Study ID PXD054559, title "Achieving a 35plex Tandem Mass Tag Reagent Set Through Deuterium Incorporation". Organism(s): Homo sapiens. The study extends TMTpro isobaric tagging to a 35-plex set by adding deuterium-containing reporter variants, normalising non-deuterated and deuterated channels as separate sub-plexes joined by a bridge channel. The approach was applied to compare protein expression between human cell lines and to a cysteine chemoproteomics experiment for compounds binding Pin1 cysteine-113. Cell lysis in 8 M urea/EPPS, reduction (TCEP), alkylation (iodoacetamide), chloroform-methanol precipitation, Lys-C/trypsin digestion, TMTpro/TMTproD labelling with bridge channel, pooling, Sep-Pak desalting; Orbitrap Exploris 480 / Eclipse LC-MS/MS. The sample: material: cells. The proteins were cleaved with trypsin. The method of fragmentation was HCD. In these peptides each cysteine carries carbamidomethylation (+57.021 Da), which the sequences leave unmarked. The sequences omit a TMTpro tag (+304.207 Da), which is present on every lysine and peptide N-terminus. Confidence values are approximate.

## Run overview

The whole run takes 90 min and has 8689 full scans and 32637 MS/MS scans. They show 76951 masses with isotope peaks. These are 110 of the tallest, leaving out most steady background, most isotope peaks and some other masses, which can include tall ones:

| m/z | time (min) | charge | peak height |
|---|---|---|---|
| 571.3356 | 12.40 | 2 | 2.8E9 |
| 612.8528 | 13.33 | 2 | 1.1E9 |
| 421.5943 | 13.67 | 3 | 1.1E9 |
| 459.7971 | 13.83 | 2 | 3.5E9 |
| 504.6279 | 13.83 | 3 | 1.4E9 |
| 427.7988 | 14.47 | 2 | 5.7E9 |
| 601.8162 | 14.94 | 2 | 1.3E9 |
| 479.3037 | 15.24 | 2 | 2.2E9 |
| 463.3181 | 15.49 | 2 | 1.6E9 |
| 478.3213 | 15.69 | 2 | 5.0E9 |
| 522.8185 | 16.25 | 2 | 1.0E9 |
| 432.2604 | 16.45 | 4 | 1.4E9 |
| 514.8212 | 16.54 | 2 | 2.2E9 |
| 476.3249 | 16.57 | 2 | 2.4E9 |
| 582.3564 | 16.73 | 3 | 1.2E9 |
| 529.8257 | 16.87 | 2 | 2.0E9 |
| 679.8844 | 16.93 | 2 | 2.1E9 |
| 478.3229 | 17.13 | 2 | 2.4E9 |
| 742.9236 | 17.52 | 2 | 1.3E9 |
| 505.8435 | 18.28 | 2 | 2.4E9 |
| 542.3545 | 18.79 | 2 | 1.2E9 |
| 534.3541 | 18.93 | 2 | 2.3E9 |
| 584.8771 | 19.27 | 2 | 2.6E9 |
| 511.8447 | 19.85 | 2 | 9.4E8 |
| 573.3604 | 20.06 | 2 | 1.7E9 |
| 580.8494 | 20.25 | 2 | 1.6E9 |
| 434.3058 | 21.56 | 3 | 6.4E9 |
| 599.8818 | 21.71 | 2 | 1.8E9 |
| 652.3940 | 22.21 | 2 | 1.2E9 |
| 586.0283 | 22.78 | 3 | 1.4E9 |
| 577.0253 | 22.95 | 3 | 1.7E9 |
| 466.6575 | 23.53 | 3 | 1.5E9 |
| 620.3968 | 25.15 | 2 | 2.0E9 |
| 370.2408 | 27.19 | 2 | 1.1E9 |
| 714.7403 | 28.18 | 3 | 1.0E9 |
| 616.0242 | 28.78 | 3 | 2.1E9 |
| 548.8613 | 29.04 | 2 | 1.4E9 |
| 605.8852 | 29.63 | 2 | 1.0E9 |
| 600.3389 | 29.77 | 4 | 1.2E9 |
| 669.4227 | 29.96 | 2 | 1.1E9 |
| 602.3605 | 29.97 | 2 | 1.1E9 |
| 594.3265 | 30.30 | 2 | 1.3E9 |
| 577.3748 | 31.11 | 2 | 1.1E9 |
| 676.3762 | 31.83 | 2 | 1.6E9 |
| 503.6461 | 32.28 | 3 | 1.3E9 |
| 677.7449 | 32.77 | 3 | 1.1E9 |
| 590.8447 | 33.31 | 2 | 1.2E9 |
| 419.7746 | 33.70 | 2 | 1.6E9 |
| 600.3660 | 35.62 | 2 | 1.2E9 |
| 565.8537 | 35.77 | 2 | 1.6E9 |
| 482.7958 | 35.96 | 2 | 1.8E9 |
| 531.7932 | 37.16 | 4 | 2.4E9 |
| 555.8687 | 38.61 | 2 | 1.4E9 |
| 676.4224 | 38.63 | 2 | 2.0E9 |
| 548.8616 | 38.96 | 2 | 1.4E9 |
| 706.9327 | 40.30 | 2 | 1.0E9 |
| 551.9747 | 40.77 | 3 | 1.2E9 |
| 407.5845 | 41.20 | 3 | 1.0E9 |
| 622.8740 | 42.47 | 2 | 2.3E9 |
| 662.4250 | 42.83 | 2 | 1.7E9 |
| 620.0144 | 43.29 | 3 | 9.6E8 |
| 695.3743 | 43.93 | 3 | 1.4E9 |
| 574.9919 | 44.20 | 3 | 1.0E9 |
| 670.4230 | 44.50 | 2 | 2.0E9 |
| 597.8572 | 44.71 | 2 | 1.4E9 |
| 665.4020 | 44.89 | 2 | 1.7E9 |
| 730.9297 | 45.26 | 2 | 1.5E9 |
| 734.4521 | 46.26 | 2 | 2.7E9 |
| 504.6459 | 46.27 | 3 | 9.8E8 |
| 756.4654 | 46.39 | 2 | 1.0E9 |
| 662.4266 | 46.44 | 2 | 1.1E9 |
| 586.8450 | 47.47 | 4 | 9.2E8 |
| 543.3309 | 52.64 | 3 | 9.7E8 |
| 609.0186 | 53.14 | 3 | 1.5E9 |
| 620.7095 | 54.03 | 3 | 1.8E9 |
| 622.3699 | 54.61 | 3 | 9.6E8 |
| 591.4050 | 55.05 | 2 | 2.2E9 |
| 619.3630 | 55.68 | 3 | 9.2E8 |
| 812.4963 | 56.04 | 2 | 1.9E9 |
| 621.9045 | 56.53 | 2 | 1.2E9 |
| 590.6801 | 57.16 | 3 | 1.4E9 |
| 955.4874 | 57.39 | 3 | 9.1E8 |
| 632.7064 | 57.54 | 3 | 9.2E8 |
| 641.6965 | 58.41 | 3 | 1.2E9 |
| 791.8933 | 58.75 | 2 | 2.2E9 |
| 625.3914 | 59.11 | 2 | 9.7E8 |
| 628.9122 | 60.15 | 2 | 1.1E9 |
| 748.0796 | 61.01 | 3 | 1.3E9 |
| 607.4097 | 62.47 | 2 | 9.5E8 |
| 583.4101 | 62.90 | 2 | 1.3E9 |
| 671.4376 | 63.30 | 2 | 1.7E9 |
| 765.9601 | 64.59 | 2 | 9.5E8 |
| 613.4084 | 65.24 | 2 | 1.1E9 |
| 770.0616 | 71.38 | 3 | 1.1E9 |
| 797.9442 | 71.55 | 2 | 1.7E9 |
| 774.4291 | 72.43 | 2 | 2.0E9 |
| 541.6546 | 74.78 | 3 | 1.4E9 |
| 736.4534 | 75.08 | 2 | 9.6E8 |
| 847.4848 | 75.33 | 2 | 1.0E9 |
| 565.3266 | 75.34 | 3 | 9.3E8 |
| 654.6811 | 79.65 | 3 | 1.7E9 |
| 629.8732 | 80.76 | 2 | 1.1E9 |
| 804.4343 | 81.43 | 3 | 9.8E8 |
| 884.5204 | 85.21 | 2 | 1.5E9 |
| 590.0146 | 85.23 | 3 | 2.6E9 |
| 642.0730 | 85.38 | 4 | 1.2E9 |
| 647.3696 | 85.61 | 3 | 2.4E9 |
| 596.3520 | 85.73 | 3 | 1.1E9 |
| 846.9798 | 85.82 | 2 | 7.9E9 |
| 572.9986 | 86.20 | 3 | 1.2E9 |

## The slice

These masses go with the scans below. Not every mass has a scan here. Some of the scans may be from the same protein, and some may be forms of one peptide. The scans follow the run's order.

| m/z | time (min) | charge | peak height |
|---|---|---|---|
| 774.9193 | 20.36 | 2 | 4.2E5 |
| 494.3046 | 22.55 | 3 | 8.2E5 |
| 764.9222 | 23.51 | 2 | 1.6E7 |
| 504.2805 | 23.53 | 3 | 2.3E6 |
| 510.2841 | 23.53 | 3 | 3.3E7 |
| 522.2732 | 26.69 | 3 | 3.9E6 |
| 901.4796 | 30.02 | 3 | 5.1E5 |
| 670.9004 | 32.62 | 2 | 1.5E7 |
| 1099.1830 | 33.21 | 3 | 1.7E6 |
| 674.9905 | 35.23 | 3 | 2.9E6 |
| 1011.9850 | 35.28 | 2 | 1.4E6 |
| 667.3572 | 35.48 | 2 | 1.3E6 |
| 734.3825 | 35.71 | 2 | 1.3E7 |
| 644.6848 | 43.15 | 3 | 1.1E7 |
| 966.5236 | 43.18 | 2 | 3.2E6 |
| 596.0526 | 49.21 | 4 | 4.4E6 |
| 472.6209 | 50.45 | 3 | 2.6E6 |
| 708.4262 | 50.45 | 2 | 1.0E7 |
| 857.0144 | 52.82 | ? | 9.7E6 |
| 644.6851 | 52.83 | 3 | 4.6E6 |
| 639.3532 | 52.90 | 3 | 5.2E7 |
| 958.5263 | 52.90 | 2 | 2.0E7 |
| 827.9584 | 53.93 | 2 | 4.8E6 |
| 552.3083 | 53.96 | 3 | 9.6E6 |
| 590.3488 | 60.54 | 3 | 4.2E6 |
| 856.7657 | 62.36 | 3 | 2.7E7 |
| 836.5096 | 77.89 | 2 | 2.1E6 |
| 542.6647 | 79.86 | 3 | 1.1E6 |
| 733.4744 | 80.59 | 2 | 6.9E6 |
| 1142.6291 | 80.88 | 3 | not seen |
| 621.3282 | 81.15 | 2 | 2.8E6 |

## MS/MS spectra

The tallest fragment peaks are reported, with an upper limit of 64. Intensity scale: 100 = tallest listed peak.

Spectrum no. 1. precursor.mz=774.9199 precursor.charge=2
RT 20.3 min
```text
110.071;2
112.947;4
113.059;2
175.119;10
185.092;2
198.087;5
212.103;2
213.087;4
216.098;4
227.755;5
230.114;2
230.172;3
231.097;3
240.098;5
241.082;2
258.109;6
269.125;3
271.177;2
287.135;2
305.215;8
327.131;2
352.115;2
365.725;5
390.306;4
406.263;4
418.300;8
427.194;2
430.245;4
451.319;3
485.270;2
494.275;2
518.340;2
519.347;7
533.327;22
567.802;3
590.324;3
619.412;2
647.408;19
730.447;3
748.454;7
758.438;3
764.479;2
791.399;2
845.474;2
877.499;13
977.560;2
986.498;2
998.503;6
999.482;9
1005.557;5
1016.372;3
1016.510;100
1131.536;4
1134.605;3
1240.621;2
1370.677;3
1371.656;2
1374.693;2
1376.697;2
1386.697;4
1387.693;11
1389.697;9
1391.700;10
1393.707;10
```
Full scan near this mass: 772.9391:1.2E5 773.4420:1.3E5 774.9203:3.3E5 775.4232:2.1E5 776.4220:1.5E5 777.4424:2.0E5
Annotation:
175.119 y1+ +R
590.324 y5+
791.399 y7+ +SN
1016.510 y9+ +PQ
1131.536 y10+ +D
418.300 b1+ +I
533.327 b2+ +D
758.438 b4+ +PQ
845.474 b5+ +S
271.177 y2-NH3+
998.503 y9-H2O+
999.482 y9-NH3+
390.306 a1+
185.092 int(DP-CO)
198.087 int(QS-H2O)
213.087 int(DP)
216.098 int(QS)
427.194 int(PQSN)
305.215 whole tag
Best match: IDPQSNSSQLR (0.99)
Source protein: Receptor-type tyrosine-protein phosphatase U (PTPRU, Q92729)

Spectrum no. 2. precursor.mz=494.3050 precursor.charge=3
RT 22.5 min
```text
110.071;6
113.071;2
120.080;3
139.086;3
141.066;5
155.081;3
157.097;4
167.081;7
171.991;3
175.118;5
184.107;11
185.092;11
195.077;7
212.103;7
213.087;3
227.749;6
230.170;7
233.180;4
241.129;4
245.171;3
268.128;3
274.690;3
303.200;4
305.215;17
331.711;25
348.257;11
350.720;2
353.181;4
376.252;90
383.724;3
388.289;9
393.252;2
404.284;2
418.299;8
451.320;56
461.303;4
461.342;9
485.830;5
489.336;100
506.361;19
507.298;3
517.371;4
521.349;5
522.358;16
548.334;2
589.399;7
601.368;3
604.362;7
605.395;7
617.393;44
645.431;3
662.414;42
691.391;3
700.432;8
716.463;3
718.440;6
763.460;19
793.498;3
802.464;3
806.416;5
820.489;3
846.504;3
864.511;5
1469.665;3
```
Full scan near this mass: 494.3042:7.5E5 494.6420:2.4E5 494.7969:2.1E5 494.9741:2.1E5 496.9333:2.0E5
Annotation:
451.320 y1+ +K
522.358 y2+ +A
605.395 y3+ +T[Dehydrated]
303.200 y3++
662.414 y4+ +G
331.711 y4++
763.460 y5+ +T
864.511 y6+ +T
376.252 b1+ +A
489.336 b2+ +L
617.393 b3+ +Q
718.440 b4+ +T
846.504 y6-H2O+
700.432 b4-H2O+
802.464 b5-NH3+
348.257 a1+
461.342 a2+
589.399 a3+
113.071 int(GT[Dehydrated]-CO)
141.066 int(GT[Dehydrated])
155.081 int(T[Dehydrated]A)
212.103 int(GT[Dehydrated]A)
305.215 whole tag
Best match: ALQTTGT[Dehydrated]AK (0.90)
Source protein: Nuclear pore complex protein Nup98-Nup96 (NUP98, P52948)

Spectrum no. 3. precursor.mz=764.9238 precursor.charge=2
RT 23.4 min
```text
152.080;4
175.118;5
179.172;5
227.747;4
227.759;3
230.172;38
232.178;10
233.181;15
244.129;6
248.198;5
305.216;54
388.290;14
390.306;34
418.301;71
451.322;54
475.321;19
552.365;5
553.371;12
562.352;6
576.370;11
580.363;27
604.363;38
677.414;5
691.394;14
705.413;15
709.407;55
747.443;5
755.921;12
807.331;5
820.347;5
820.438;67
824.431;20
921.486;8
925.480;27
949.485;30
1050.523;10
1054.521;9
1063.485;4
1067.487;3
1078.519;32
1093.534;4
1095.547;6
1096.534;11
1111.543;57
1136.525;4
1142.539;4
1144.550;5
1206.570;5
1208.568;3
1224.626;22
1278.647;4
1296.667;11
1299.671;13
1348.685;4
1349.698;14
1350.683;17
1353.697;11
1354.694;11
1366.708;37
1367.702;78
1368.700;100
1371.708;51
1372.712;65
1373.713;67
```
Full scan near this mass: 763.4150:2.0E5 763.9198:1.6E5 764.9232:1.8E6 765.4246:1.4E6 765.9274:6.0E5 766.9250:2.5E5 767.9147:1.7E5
Annotation:
451.322 y1+ +K
580.363 y2+ +E
709.407 y3+ +E
824.431 y4+ +D
925.480 y5+ +T
1054.521 y6+ +E
1111.543 y7+ +G
418.301 b1+ +L
475.321 b2+ +G
604.363 b3+ +E
705.413 b4+ +T
820.438 b5+ +D
949.485 b6+ +E
1078.519 b7+ +E
562.352 y2-H2O+
691.394 y3-H2O+
1093.534 y7-H2O+
390.306 a1+
576.370 a3+
677.414 a4+
921.486 a6+
1050.523 a7+
755.921 p-H2O++
305.216 whole tag
Best match: LGETDEEK (0.99)
Source protein: Small ribosomal subunit protein mS23 (MRPS23, Q9Y3D9)

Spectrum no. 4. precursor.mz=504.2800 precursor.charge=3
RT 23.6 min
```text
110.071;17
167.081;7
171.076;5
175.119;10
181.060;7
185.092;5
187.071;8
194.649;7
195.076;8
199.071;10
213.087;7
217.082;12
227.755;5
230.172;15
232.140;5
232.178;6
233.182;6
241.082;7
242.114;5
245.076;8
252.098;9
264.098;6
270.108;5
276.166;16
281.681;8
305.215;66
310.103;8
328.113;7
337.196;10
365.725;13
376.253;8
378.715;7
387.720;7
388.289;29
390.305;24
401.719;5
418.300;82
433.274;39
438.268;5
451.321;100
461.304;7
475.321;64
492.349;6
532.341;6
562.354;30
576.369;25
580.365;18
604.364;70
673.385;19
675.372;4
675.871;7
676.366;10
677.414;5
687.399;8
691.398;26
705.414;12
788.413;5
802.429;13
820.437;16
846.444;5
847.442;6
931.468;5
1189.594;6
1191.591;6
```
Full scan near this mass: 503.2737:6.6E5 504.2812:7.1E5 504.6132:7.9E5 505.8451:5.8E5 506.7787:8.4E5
Annotation: none made
Best match: none found

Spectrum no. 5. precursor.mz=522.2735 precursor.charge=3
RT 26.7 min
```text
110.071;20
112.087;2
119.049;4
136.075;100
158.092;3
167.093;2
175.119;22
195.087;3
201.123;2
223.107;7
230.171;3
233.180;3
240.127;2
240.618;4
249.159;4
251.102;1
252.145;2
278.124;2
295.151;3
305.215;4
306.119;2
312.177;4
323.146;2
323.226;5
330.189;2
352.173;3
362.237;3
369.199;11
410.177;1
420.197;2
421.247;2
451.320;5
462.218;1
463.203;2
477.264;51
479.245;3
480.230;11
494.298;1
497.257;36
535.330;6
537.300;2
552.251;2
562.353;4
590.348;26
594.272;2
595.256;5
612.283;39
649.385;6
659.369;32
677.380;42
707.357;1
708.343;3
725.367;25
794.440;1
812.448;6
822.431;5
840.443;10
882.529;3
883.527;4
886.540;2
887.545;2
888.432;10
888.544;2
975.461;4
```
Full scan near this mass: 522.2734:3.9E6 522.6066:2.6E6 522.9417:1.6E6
Annotation:
175.119 y1+ +R
312.177 y2+ +H
369.199 y3+ +G
497.257 y4+ +Q
612.283 y5+ +D
725.367 y6+ +L
888.432 y7+ +Y
975.461 y8+ +S
362.237 b1+ +G
477.264 b2+ +D
590.348 b3+ +L
677.380 b4+ +S
840.443 b5+ +Y
158.092 y1-NH3+
295.151 y2-NH3+
352.173 y3-NH3+
479.245 y4-H2O+
480.230 y4-NH3+
240.618 y4-NH3++
594.272 y5-H2O+
595.256 y5-NH3+
707.357 y6-H2O+
708.343 y6-NH3+
659.369 b4-H2O+
822.431 b5-H2O+
562.353 a3+
649.385 a4+
812.448 a5+
167.093 int(GH-CO)
195.087 int(GH)
201.123 int(LS)
223.107 int(SY-CO)
251.102 int(SY)
323.146 int(QGH)
110.071 H immonium
112.087 R-NH3 immonium
136.075 Y immonium
305.215 whole tag
Best match: GDLSYLDQGHR (0.99)
Source protein: Rho GTPase-activating protein 35 (ARHGAP35, Q9NRY4)

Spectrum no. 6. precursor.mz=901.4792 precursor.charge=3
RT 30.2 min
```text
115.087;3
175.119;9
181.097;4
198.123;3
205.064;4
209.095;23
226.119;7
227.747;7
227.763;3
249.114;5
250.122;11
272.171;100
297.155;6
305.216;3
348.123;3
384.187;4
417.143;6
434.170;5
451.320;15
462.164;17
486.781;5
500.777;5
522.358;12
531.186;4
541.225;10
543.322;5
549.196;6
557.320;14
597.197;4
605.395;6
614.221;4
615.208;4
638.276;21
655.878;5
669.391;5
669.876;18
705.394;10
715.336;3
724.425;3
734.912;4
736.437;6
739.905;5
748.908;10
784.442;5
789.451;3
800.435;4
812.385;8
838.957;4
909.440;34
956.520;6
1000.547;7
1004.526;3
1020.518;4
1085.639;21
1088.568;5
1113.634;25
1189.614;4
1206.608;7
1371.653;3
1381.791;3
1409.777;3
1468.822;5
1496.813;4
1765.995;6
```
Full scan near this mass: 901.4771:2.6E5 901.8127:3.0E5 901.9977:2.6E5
Annotation:
175.119 y1+ +R
272.171 y2+ +P
715.336 y7+
812.385 y8+ +P
909.440 y9+ +P
1206.608 y12+ +PTV
1000.547 b8+
500.777 b8++
1113.634 b9+ +L
557.320 b9++
669.876 b11++ +PQ
1409.777 b12+ +A
705.394 b12++
1496.813 b13+ +S
748.908 b13++
739.905 b13-H2O++
838.957 b15-H2O++
1085.639 a9+
1381.791 a12+
1468.822 a13+
198.123 int(PQ-CO)
226.119 int(PQ)
297.155 int(PQA)
384.187 int(PQAS)
541.225 int(PPGSSD)
305.216 whole tag
Best match: RPEAGGGALPQASPTVPPPGSSDPR (0.90)
Source protein: Puratrophin-1 (PLEKHG4, Q58EX7)

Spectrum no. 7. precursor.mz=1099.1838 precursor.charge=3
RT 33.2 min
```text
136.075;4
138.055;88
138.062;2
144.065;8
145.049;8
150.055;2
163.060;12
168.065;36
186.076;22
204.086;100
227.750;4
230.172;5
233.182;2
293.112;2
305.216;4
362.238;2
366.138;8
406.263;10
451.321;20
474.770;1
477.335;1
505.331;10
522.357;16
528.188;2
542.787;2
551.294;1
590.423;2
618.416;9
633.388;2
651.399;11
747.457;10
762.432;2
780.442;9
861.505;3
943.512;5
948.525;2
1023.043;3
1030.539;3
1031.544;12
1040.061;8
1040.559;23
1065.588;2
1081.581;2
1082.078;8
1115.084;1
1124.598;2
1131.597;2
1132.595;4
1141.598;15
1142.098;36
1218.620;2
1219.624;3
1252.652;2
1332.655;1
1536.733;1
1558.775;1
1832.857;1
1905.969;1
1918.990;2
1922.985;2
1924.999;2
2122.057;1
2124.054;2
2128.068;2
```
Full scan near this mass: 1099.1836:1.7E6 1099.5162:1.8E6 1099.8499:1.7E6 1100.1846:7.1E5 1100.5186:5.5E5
Annotation:
451.321 y1+ +K
522.357 y2+ +A
651.399 y3+ +E
780.442 y4+ +E
943.512 y5+ +Y
1030.539 y6+ +S
1131.597 y7+ +T
1218.620 y8+ +S
1332.655 y9+ +N
406.263 b1+ +T
505.331 b2+ +V
618.416 b3+ +L
747.457 b4+ +E
861.505 b5+ +N
948.525 b6+ +S
633.388 y3-H2O+
762.432 y4-H2O+
477.335 a2+
590.423 a3+
138.055 HexNAc fragment oxonium
144.065 HexNAc fragment oxonium
168.065 HexNAc-2H2O oxonium
186.076 HexNAc-H2O oxonium
204.086 HexNAc oxonium
366.138 HexHexNAc oxonium
528.188 Hex2HexNAc oxonium
1040.061 Y0++
1141.598 Y1++
293.112 int(YE)
136.075 Y immonium
305.216 whole tag
1142.098 Y1++ isotope
1219.624 y8+ isotope
Best match: TVLEN[Glycan:HexNAc2Hex5]STSYEEAK (0.90)
Source protein: Acid ceramidase (ASAH1, Q13510)

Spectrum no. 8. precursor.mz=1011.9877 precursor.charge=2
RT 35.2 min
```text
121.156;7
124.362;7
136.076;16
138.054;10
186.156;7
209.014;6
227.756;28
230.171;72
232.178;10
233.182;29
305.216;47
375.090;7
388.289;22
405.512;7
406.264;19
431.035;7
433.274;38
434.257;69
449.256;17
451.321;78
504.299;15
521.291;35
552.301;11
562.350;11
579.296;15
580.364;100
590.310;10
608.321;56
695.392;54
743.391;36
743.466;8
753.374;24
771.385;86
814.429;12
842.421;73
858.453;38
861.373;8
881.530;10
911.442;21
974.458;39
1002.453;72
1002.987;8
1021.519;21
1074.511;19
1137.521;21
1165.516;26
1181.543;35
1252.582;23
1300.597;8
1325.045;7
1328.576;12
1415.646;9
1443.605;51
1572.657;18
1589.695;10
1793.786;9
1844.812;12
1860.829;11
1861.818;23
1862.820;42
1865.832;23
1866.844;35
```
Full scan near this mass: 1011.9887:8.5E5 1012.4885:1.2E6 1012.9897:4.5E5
Annotation:
451.321 y1+ +K
580.364 y2+ +E
695.392 y3+ +D
858.453 y4+ +Y
1021.519 y5+ +Y
1181.543 y6+ +C
1252.582 y7+ +A
1415.646 y8+ +Y
1589.695 y10+ +SS
434.257 b1+ +E
521.291 b2+ +S
608.321 b3+ +S
771.385 b4+ +Y
842.421 b5+ +A
1002.453 b6+ +C
1165.516 b7+ +Y
1328.576 b8+ +Y
1443.605 b9+ +D
1572.657 b10+ +E
562.350 y2-H2O+
590.310 b3-H2O+
753.374 b4-H2O+
406.264 a1+
743.391 a4+
814.429 a5+
974.458 a6+
1137.521 a7+
1002.987 p-H2O++
136.076 Y immonium
305.216 whole tag
Best match: ESSYACYYDEK (0.99)
Source protein: Legumain (LGMN, Q99538)

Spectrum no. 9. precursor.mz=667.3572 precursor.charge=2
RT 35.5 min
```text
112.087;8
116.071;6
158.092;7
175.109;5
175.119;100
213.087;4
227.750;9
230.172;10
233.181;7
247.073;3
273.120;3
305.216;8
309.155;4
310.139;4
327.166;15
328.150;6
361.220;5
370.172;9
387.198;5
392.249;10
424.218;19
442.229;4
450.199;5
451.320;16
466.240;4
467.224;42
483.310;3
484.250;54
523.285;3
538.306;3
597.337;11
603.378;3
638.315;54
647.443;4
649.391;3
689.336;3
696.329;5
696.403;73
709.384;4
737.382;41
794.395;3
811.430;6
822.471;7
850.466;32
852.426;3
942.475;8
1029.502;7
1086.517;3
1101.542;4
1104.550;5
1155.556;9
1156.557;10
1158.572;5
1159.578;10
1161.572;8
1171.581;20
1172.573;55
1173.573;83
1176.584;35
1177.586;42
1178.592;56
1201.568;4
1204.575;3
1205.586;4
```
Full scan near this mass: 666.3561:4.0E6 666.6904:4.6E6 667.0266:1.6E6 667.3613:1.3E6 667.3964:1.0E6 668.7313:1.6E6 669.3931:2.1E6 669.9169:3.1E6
Annotation:
175.119 y1+ +R
387.198 y3+ +PD
484.250 y4+ +P
597.337 y5+ +L
696.403 y6+ +V
811.430 y7+ +D
942.475 y8+ +M
392.249 b1+ +S
523.285 b2+ +M
638.315 b3+ +D
737.382 b4+ +V
850.466 b5+ +L
158.092 y1-NH3+
273.120 y2-NH3+
370.172 y3-NH3+
466.240 y4-H2O+
467.224 y4-NH3+
709.384 a4+
822.471 a5+
213.087 int(PD)
247.073 int(MD)
310.139 int(PPD)
112.087 R-NH3 immonium
305.216 whole tag
Best match: SMDVLPPDR (0.99)
Source protein: Receptor-type tyrosine-protein phosphatase U (PTPRU, Q92729)

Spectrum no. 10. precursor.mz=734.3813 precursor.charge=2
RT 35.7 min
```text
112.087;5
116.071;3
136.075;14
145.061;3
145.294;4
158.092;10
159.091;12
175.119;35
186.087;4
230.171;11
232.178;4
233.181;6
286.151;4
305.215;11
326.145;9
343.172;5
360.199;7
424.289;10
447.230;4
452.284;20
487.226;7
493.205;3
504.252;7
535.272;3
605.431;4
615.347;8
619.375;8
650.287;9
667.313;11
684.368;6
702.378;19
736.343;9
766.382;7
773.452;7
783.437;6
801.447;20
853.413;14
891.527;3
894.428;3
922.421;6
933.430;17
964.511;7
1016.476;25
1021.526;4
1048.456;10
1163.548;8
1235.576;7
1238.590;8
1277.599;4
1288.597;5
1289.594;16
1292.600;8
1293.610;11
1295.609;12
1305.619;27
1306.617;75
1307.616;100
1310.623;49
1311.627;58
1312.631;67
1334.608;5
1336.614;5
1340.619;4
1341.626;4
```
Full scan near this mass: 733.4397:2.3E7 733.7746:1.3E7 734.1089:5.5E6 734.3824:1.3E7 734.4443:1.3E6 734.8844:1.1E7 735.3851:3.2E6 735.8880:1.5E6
Annotation:
175.119 y1+ +R
360.199 y3+ +GQ
447.230 y4+ +S
504.252 y5+ +G
667.313 y6+ +Y
766.382 y7+ +V
853.413 y8+ +S
1016.476 y9+ +Y
452.284 b1+ +F
615.347 b2+ +Y
702.378 b3+ +S
801.447 b4+ +V
964.511 b5+ +Y
1021.526 b6+ +G
158.092 y1-NH3+
286.151 y2-NH3+
343.172 y3-NH3+
487.226 y5-NH3+
650.287 y6-NH3+
684.368 b3-H2O+
783.437 b4-H2O+
424.289 a1+
773.452 a4+
112.087 R-NH3 immonium
136.075 Y immonium
305.215 whole tag
Best match: FYSVYGSGQR (0.99)
Source protein: Small ribosomal subunit protein mS23 (MRPS23, Q9Y3D9)

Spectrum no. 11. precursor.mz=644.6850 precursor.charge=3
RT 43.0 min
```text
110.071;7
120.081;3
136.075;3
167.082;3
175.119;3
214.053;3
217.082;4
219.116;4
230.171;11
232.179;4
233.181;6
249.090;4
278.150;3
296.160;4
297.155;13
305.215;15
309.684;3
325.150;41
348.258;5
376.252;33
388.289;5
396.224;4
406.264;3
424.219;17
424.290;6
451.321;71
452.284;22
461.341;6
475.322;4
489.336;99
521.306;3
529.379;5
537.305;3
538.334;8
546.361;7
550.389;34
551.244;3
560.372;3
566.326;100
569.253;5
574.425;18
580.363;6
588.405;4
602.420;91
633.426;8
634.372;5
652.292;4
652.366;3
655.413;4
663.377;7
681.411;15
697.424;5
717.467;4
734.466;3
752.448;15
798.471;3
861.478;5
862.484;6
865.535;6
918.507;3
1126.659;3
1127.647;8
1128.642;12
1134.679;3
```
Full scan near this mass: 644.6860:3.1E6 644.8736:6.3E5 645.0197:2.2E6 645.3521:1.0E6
Annotation:
451.321 y1+ +K
550.389 y2+ +V
697.424 y3+ +M[Oxidation]
798.471 y4+ +T
452.284 b1+ +F
566.326 b2+ +N
663.377 b3+ +P
861.478 b5+ +PT
918.507 b6+ +G
633.426 y3-CH4SO+
424.290 a1+
538.334 a2+
278.150 int(PPT-H2O)
296.160 int(PPT)
569.253 int(PPTGTD)
120.081 F immonium
305.215 whole tag
862.484 b5+ isotope
Best match: FNPPTGTDTM[Oxidation]VK (0.99)
Source protein: Nuclear pore complex protein Nup98-Nup96 (NUP98, P52948)

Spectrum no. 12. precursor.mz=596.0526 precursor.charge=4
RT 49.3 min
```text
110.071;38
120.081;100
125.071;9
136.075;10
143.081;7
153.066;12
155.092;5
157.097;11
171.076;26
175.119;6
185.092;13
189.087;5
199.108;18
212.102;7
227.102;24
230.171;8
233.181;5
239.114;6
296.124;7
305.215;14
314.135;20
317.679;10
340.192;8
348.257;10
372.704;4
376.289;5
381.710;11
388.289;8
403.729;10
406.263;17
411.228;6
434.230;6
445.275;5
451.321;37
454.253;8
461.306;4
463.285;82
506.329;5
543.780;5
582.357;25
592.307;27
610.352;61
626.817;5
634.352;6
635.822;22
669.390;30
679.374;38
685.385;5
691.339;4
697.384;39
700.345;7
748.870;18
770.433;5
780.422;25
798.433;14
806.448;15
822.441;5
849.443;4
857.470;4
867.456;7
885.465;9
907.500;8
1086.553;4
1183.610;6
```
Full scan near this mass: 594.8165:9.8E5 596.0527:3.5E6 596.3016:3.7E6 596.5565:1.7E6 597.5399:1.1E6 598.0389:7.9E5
Annotation: none made
Best match: no confident match

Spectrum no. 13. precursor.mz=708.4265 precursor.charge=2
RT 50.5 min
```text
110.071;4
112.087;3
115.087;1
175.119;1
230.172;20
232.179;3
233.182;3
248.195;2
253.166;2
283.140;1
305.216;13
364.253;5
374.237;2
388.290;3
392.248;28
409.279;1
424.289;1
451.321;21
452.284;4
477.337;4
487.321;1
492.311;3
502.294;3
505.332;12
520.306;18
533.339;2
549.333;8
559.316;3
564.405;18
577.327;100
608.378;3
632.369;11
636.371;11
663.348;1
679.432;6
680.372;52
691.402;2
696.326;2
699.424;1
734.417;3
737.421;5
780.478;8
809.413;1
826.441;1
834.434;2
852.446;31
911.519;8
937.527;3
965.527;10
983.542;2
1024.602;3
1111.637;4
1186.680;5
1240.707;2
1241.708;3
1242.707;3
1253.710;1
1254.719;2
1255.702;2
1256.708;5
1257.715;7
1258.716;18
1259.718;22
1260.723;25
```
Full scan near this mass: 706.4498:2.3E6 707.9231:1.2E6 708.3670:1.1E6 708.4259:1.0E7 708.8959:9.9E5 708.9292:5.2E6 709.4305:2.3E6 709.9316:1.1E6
Annotation:
451.321 y1+ +K
564.405 y2+ +I
679.432 y3+ +D
780.478 y4+ +T
911.519 y5+ +M
1024.602 y6+ +I
392.248 b1+ +S
505.332 b2+ +I
636.371 b3+ +M
737.421 b4+ +T
852.446 b5+ +D
965.527 b6+ +I
487.321 b2-H2O+
834.434 b5-H2O+
364.253 a1+
477.337 a2+
608.378 a3+
699.424 p-H2O++
305.216 whole tag
Best match: SIMTDIK (0.99)
Source protein: Cytoplasmic dynein 2 heavy chain 1 (DYNC2H1, Q8NCM8)

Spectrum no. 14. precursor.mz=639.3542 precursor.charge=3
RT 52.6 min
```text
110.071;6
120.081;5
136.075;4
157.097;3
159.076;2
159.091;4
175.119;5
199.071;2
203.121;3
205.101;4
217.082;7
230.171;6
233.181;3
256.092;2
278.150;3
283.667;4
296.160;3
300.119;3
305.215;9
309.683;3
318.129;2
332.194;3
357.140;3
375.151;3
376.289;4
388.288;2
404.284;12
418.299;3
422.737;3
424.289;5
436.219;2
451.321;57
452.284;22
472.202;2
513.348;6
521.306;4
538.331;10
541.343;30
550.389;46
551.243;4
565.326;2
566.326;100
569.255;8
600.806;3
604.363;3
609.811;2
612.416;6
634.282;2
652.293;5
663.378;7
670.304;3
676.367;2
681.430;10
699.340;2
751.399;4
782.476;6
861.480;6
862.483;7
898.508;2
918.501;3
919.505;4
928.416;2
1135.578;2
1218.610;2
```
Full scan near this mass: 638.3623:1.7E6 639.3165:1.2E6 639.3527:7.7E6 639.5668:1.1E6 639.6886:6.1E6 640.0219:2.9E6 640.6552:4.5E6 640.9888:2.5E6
Against scan 11, the neutral mass is about 15.99 Da lighter. Shared peaks include scan 11's b1+, b2+, b3+, b5+, b6+, y1+ and y2+. Moved by the same mass: that scan's y3+ to 681.430, y4+ to 782.476.
Annotation:
451.321 y1+ +K
550.389 y2+ +V
681.430 y3+ +M
782.476 y4+ +T
452.284 b1+ +F
566.326 b2+ +N
663.378 b3+ +P
861.480 b5+ +PT
918.501 b6+ +G
424.289 a1+
538.331 a2+
159.076 int(TG)
199.071 int(TD-H2O)
217.082 int(TD)
278.150 int(PPT-H2O)
296.160 int(PPT)
300.119 int(TDT-H2O)
318.129 int(TDT)
375.151 int(TGTD)
472.202 int(PTGTD)
569.255 int(PPTGTD)
120.081 F immonium
305.215 whole tag
Best match: FNPPTGTDTMVK (0.99)
Source protein: Nuclear pore complex protein Nup98-Nup96 (NUP98, P52948)

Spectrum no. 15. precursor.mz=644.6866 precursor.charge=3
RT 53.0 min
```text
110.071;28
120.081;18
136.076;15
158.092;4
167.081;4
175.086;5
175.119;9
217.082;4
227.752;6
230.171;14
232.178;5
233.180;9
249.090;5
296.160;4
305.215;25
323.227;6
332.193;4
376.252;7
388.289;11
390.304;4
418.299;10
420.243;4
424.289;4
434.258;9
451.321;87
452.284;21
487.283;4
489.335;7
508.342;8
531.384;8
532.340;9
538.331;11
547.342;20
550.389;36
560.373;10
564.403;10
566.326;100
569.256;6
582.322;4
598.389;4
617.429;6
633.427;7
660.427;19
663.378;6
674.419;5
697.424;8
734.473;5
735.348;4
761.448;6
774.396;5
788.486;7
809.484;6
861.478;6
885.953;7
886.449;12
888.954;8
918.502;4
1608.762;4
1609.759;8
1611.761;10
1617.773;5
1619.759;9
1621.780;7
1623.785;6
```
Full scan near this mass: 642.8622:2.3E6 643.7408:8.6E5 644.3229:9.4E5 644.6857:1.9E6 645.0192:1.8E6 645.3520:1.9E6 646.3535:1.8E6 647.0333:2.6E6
Same precursor as scan 11, but 10 min later. The peaks in common include that scan's b1+, b2+, b3+, b5+, b6+, y1+, y2+ and y3+.
Annotation:
451.321 y1+ +K
550.389 y2+ +V
697.424 y3+ +M[Oxidation]
452.284 b1+ +F
566.326 b2+ +N
663.378 b3+ +P
861.478 b5+ +PT
918.502 b6+ +G
633.427 y3-CH4SO+
734.473 y4-CH4SO+
424.289 a1+
538.331 a2+
217.082 int(TD)
249.090 int(TM[Oxidation])
296.160 int(PPT)
569.256 int(PPTGTD)
120.081 F immonium
305.215 whole tag
Best match: FNPPTGTDTM[Oxidation]VK (0.99)
Source protein: Nuclear pore complex protein Nup98-Nup96 (NUP98, P52948)

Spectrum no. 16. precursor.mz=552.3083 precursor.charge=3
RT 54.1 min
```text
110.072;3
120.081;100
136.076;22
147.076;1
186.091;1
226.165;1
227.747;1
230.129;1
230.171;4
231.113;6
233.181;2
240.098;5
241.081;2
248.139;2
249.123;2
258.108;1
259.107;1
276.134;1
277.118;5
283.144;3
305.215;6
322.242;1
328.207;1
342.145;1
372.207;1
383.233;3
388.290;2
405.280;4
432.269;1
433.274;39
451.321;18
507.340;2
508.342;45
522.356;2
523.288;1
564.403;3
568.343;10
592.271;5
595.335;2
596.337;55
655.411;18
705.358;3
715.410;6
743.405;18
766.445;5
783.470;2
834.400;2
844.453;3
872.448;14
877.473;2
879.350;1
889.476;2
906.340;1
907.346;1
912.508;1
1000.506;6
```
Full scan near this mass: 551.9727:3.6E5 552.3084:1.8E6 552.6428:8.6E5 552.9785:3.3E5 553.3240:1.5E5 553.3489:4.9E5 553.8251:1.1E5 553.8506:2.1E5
Annotation:
451.321 y1+ +K
226.165 y1++
508.342 y2+ +G
655.411 y3+ +F
328.207 y3++
783.470 y4+ +Q
912.508 y5+ +E
433.274 b1+ +Q
596.337 b2+ +Y
743.405 b3+ +F
872.448 b4+ +E
1000.506 b5+ +Q
766.445 y4-NH3+
405.280 a1+
568.343 a2+
715.410 a3+
844.453 a4+
240.098 int(EQ-H2O)
248.139 int(QF-CO)
249.123 int(FE-CO)
258.108 int(EQ)
259.107 int(FE-H2O)
276.134 int(QF)
277.118 int(FE)
120.081 F immonium
136.076 Y immonium
305.215 whole tag
Best match: QYFEQFGK (0.99)
Source protein: RNA-binding protein Musashi homolog 2 (MSI2, Q96DH6) (or a close relative)

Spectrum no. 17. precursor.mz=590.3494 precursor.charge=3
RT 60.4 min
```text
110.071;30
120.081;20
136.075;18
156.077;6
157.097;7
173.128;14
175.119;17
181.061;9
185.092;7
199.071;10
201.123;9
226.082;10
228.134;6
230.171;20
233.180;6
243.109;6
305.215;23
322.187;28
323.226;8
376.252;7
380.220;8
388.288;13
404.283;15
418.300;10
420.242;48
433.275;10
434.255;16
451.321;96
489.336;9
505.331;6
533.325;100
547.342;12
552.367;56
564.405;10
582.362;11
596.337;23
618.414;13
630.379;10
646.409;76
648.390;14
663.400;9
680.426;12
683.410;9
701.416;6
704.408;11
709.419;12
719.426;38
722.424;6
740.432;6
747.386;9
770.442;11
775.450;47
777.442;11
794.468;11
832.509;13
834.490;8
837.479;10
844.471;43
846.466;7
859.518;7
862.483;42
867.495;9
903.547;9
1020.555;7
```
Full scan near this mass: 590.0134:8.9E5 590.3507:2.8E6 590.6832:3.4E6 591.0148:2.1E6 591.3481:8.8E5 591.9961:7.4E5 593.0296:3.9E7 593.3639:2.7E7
Annotation:
451.321 y1+ +K
552.367 y2+ +T
680.426 y3+ +Q
794.468 y4+ +N
420.242 b1+ +D
533.325 b2+ +L
646.409 b3+ +I
775.450 b4+ +E
862.483 b5+ +S
663.400 y3-NH3+
777.442 y4-NH3+
844.471 b5-H2O+
505.331 a2+
618.414 a3+
834.490 a5+
173.128 int(SL-CO)
201.123 int(SL)
228.134 int(LN)
243.109 int(NQ)
305.215 whole tag
Best match: DLIESLNQTK (0.99)
Source protein: Cytoplasmic dynein 2 heavy chain 1 (DYNC2H1, Q8NCM8)

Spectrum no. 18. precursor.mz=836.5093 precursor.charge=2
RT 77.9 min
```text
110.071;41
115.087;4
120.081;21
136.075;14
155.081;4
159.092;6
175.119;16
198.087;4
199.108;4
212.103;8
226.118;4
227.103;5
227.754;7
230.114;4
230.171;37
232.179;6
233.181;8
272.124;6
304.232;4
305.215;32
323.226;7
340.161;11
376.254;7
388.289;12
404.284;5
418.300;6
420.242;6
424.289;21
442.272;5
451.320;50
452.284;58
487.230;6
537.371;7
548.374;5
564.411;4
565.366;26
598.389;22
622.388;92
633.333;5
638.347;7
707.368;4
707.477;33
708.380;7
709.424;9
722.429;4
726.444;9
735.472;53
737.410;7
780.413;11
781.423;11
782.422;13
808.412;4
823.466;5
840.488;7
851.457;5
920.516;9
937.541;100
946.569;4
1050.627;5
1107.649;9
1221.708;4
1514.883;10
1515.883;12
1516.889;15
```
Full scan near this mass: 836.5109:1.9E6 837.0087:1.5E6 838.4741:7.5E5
Annotation:
451.320 y1+ +K
598.389 y2+ +F
726.444 y3+ +Q
840.488 y4+ +N
937.541 y5+ +P
1050.627 y6+ +I
1107.649 y7+ +G
452.284 b1+ +F
565.366 b2+ +I
622.388 b3+ +G
735.472 b4+ +I
946.569 b6+ +PN
709.424 y3-NH3+
823.466 y4-NH3+
920.516 y5-NH3+
424.289 a1+
537.371 a2+
707.477 a4+
212.103 int(PN)
340.161 int(PNQ)
487.230 int(PNQF)
120.081 F immonium
305.215 whole tag
Best match: FIGIPNQFK (0.99)
Source protein: Cytoplasmic dynein 2 heavy chain 1 (DYNC2H1, Q8NCM8)

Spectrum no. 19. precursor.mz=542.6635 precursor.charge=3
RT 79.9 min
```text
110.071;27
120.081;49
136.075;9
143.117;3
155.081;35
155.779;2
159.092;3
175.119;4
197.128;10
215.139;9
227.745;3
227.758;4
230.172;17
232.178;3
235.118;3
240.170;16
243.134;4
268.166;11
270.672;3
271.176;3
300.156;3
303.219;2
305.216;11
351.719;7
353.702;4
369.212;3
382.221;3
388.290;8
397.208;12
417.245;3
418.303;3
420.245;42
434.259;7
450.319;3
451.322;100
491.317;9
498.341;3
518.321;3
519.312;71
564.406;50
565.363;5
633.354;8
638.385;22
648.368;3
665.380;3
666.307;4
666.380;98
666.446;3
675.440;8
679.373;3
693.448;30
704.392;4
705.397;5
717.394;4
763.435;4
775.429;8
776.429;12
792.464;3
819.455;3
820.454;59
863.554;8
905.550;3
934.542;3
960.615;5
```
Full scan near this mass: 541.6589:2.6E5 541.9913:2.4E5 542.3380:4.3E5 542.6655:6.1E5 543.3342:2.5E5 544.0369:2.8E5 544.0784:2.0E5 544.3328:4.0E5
Annotation:
451.322 y1+ +K
564.406 y2+ +L
693.448 y3+ +E
863.554 y5+ +GI
960.615 y6+ +P
420.245 b1+ +D
519.312 b2+ +V
666.380 b3+ +F
763.435 b4+ +P
820.454 b5+ +G
675.440 y3-H2O+
648.368 b3-H2O+
491.317 a2+
638.385 a3+
792.464 a5+
155.081 int(PG)
215.139 int(IE-CO)
243.134 int(IE)
268.166 int(PGI)
300.156 int(GIE)
397.208 int(PGIE)
120.081 F immonium
305.216 whole tag
Best match: DVFPGIELK (0.99)
Source protein: Cytoplasmic dynein 2 heavy chain 1 (DYNC2H1, Q8NCM8)

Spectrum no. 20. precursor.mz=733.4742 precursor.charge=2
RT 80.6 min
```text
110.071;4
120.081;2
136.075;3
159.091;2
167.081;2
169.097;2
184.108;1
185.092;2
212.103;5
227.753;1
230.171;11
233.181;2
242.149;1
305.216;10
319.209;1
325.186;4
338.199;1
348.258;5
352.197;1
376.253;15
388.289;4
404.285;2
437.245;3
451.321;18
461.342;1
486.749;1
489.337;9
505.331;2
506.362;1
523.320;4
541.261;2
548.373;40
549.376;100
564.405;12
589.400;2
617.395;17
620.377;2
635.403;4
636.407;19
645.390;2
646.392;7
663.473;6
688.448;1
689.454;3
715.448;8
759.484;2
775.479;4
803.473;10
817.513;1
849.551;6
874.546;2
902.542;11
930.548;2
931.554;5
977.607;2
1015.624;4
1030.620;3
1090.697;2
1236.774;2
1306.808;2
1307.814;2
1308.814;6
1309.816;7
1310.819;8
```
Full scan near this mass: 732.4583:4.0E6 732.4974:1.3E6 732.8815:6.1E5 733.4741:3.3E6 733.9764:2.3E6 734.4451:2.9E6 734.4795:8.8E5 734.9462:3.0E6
Annotation:
451.321 y1+ +K
564.405 y2+ +L
663.473 y3+ +V
849.551 y4+ +W
977.607 y5+ +Q
1090.697 y6+ +L
376.253 b1+ +A
489.337 b2+ +L
617.395 b3+ +Q
803.473 b4+ +W
902.542 b5+ +V
1015.624 b6+ +L
348.258 a1+
461.342 a2+
589.400 a3+
775.479 a4+
874.546 a5+
159.091 W immonium
305.216 whole tag
Best match: ALQWVLK (0.99)
Source protein: Cytoplasmic dynein 2 heavy chain 1 (DYNC2H1, Q8NCM8)

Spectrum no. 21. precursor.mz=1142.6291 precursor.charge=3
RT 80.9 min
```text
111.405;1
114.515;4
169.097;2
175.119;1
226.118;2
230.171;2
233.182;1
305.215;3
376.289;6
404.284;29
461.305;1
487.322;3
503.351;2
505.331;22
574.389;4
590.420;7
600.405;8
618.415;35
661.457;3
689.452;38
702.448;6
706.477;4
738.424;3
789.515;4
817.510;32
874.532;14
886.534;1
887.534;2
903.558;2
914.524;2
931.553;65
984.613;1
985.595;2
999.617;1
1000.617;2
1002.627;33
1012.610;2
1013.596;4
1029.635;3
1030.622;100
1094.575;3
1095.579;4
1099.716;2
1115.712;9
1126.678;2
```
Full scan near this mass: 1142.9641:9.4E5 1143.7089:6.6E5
Annotation:
175.119 y1+ +R
738.424 y7+
1094.575 y10+ +PQM
404.284 b1+ +V
503.351 b2+ +V
574.389 b3+ +A
702.448 b4+ +Q
886.534 b6+ +PS
999.617 b7+ +L
376.289 a1+
305.215 whole tag
887.534 b6+ isotope
1000.617 b7+ isotope
1095.579 y10+ isotope
Best match: VVAQPSLPAVPQQSGGPAQTLPQMPAGPQIR isolated at M+1 (0.85)
Source protein: Nuclear factor related to kappa-B-binding protein (NFRKB, Q6P4R8)

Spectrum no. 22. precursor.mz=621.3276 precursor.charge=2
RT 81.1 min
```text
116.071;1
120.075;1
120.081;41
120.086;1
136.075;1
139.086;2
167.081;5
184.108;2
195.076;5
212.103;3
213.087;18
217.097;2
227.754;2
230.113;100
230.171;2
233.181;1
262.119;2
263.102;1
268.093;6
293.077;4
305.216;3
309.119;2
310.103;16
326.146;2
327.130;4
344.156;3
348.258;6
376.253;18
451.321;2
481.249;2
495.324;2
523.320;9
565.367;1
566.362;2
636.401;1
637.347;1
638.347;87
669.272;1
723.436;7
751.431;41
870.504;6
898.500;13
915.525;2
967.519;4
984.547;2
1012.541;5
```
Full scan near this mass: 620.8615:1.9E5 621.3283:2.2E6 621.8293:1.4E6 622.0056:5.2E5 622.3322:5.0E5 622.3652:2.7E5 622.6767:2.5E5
Annotation:
230.113 y2+ +PN
344.156 y3+ +N
376.253 b1+ +A
523.320 b2+ +F
638.347 b3+ +D
751.431 b4+ +L
898.500 b5+ +F
1012.541 b6+ +N
212.103 y2-H2O+
213.087 y2-NH3+
326.146 y3-H2O+
327.130 y3-NH3+
348.258 a1+
495.324 a2+
723.436 a4+
870.504 a5+
984.547 a6+
262.119 int(FN)
263.102 int(FD)
120.081 F immonium
305.216 whole tag
Best match: AFDLFNPN (0.99)
Source protein: Small ribosomal subunit protein mS23 (MRPS23, Q9Y3D9)

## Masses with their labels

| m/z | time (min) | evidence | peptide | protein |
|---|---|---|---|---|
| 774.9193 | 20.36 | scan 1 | IDPQSNSSQLR | PTPRU |
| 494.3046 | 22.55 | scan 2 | ALQTTGT[Dehydrated]AK | NUP98 |
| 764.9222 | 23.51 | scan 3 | LGETDEEK | MRPS23 |
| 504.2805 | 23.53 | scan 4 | unknown | - |
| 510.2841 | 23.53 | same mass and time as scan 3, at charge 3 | LGETDEEK | MRPS23 |
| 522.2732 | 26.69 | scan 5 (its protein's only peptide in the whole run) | GDLSYLDQGHR | ARHGAP35 (rests on one peptide) |
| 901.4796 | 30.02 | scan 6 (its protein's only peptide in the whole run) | RPEAGGGALPQASPTVPPPGSSDPR | PLEKHG4 (rests on one peptide) |
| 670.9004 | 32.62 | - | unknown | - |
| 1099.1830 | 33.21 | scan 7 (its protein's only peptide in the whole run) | TVLEN[Glycan:HexNAc2Hex5]STSYEEAK | ASAH1 (rests on one peptide) |
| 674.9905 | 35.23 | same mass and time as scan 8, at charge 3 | ESSYACYYDEK | LGMN |
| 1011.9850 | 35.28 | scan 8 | ESSYACYYDEK | LGMN |
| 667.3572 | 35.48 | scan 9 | SMDVLPPDR | PTPRU |
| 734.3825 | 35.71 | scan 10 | FYSVYGSGQR | MRPS23 |
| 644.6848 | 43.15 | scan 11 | FNPPTGTDTM[Oxidation]VK | NUP98 |
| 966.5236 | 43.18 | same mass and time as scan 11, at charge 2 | FNPPTGTDTM[Oxidation]VK | NUP98 |
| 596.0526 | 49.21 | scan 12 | unknown | - |
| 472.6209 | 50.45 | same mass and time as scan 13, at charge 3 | SIMTDIK | DYNC2H1 |
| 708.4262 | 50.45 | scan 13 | SIMTDIK | DYNC2H1 |
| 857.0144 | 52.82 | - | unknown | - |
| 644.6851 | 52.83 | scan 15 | FNPPTGTDTM[Oxidation]VK | NUP98 |
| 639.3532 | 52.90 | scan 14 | FNPPTGTDTMVK | NUP98 |
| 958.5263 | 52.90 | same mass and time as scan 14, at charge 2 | FNPPTGTDTMVK | NUP98 |
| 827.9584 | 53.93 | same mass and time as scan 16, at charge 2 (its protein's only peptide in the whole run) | QYFEQFGK | MSI2 (or a close relative) (rests on one peptide) |
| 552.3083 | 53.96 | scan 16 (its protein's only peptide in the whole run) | QYFEQFGK | MSI2 (or a close relative) (rests on one peptide) |
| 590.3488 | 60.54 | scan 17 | DLIESLNQTK | DYNC2H1 |
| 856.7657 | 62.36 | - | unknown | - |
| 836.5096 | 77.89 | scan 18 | FIGIPNQFK | DYNC2H1 |
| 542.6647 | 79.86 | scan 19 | DVFPGIELK | DYNC2H1 |
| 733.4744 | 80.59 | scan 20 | ALQWVLK | DYNC2H1 |
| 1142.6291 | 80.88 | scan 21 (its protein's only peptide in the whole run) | VVAQPSLPAVPQQSGGPAQTLPQMPAGPQIR isolated at M+1 | NFRKB (rests on one peptide) |
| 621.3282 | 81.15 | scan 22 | AFDLFNPN | MRPS23 |

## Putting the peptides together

- Scans 1 and 9: 2 peptides of Receptor-type tyrosine-protein phosphatase U (PTPRU, Q92729). These scans cover residues 1167-1177 and 1209-1217 of its 1446 residues.
- Scans 2, 11, 14 and 15: 2 peptides of Nuclear pore complex protein Nup98-Nup96 (NUP98, P52948). These scans cover residues 164-175 and 564-572 of its 1817 residues.
- Scans 3, 10 and 22: 3 peptides of Small ribosomal subunit protein mS23 (MRPS23, Q9Y3D9). These scans cover residues 74-91 and 109-116 of its 190 residues.
- Scans 13, 17, 18, 19 and 20: 5 peptides of Cytoplasmic dynein 2 heavy chain 1 (DYNC2H1, Q8NCM8). These scans cover residues 806-814, 1377-1383, 1924-1932, 2152-2158 and 3456-3465 of its 4307 residues.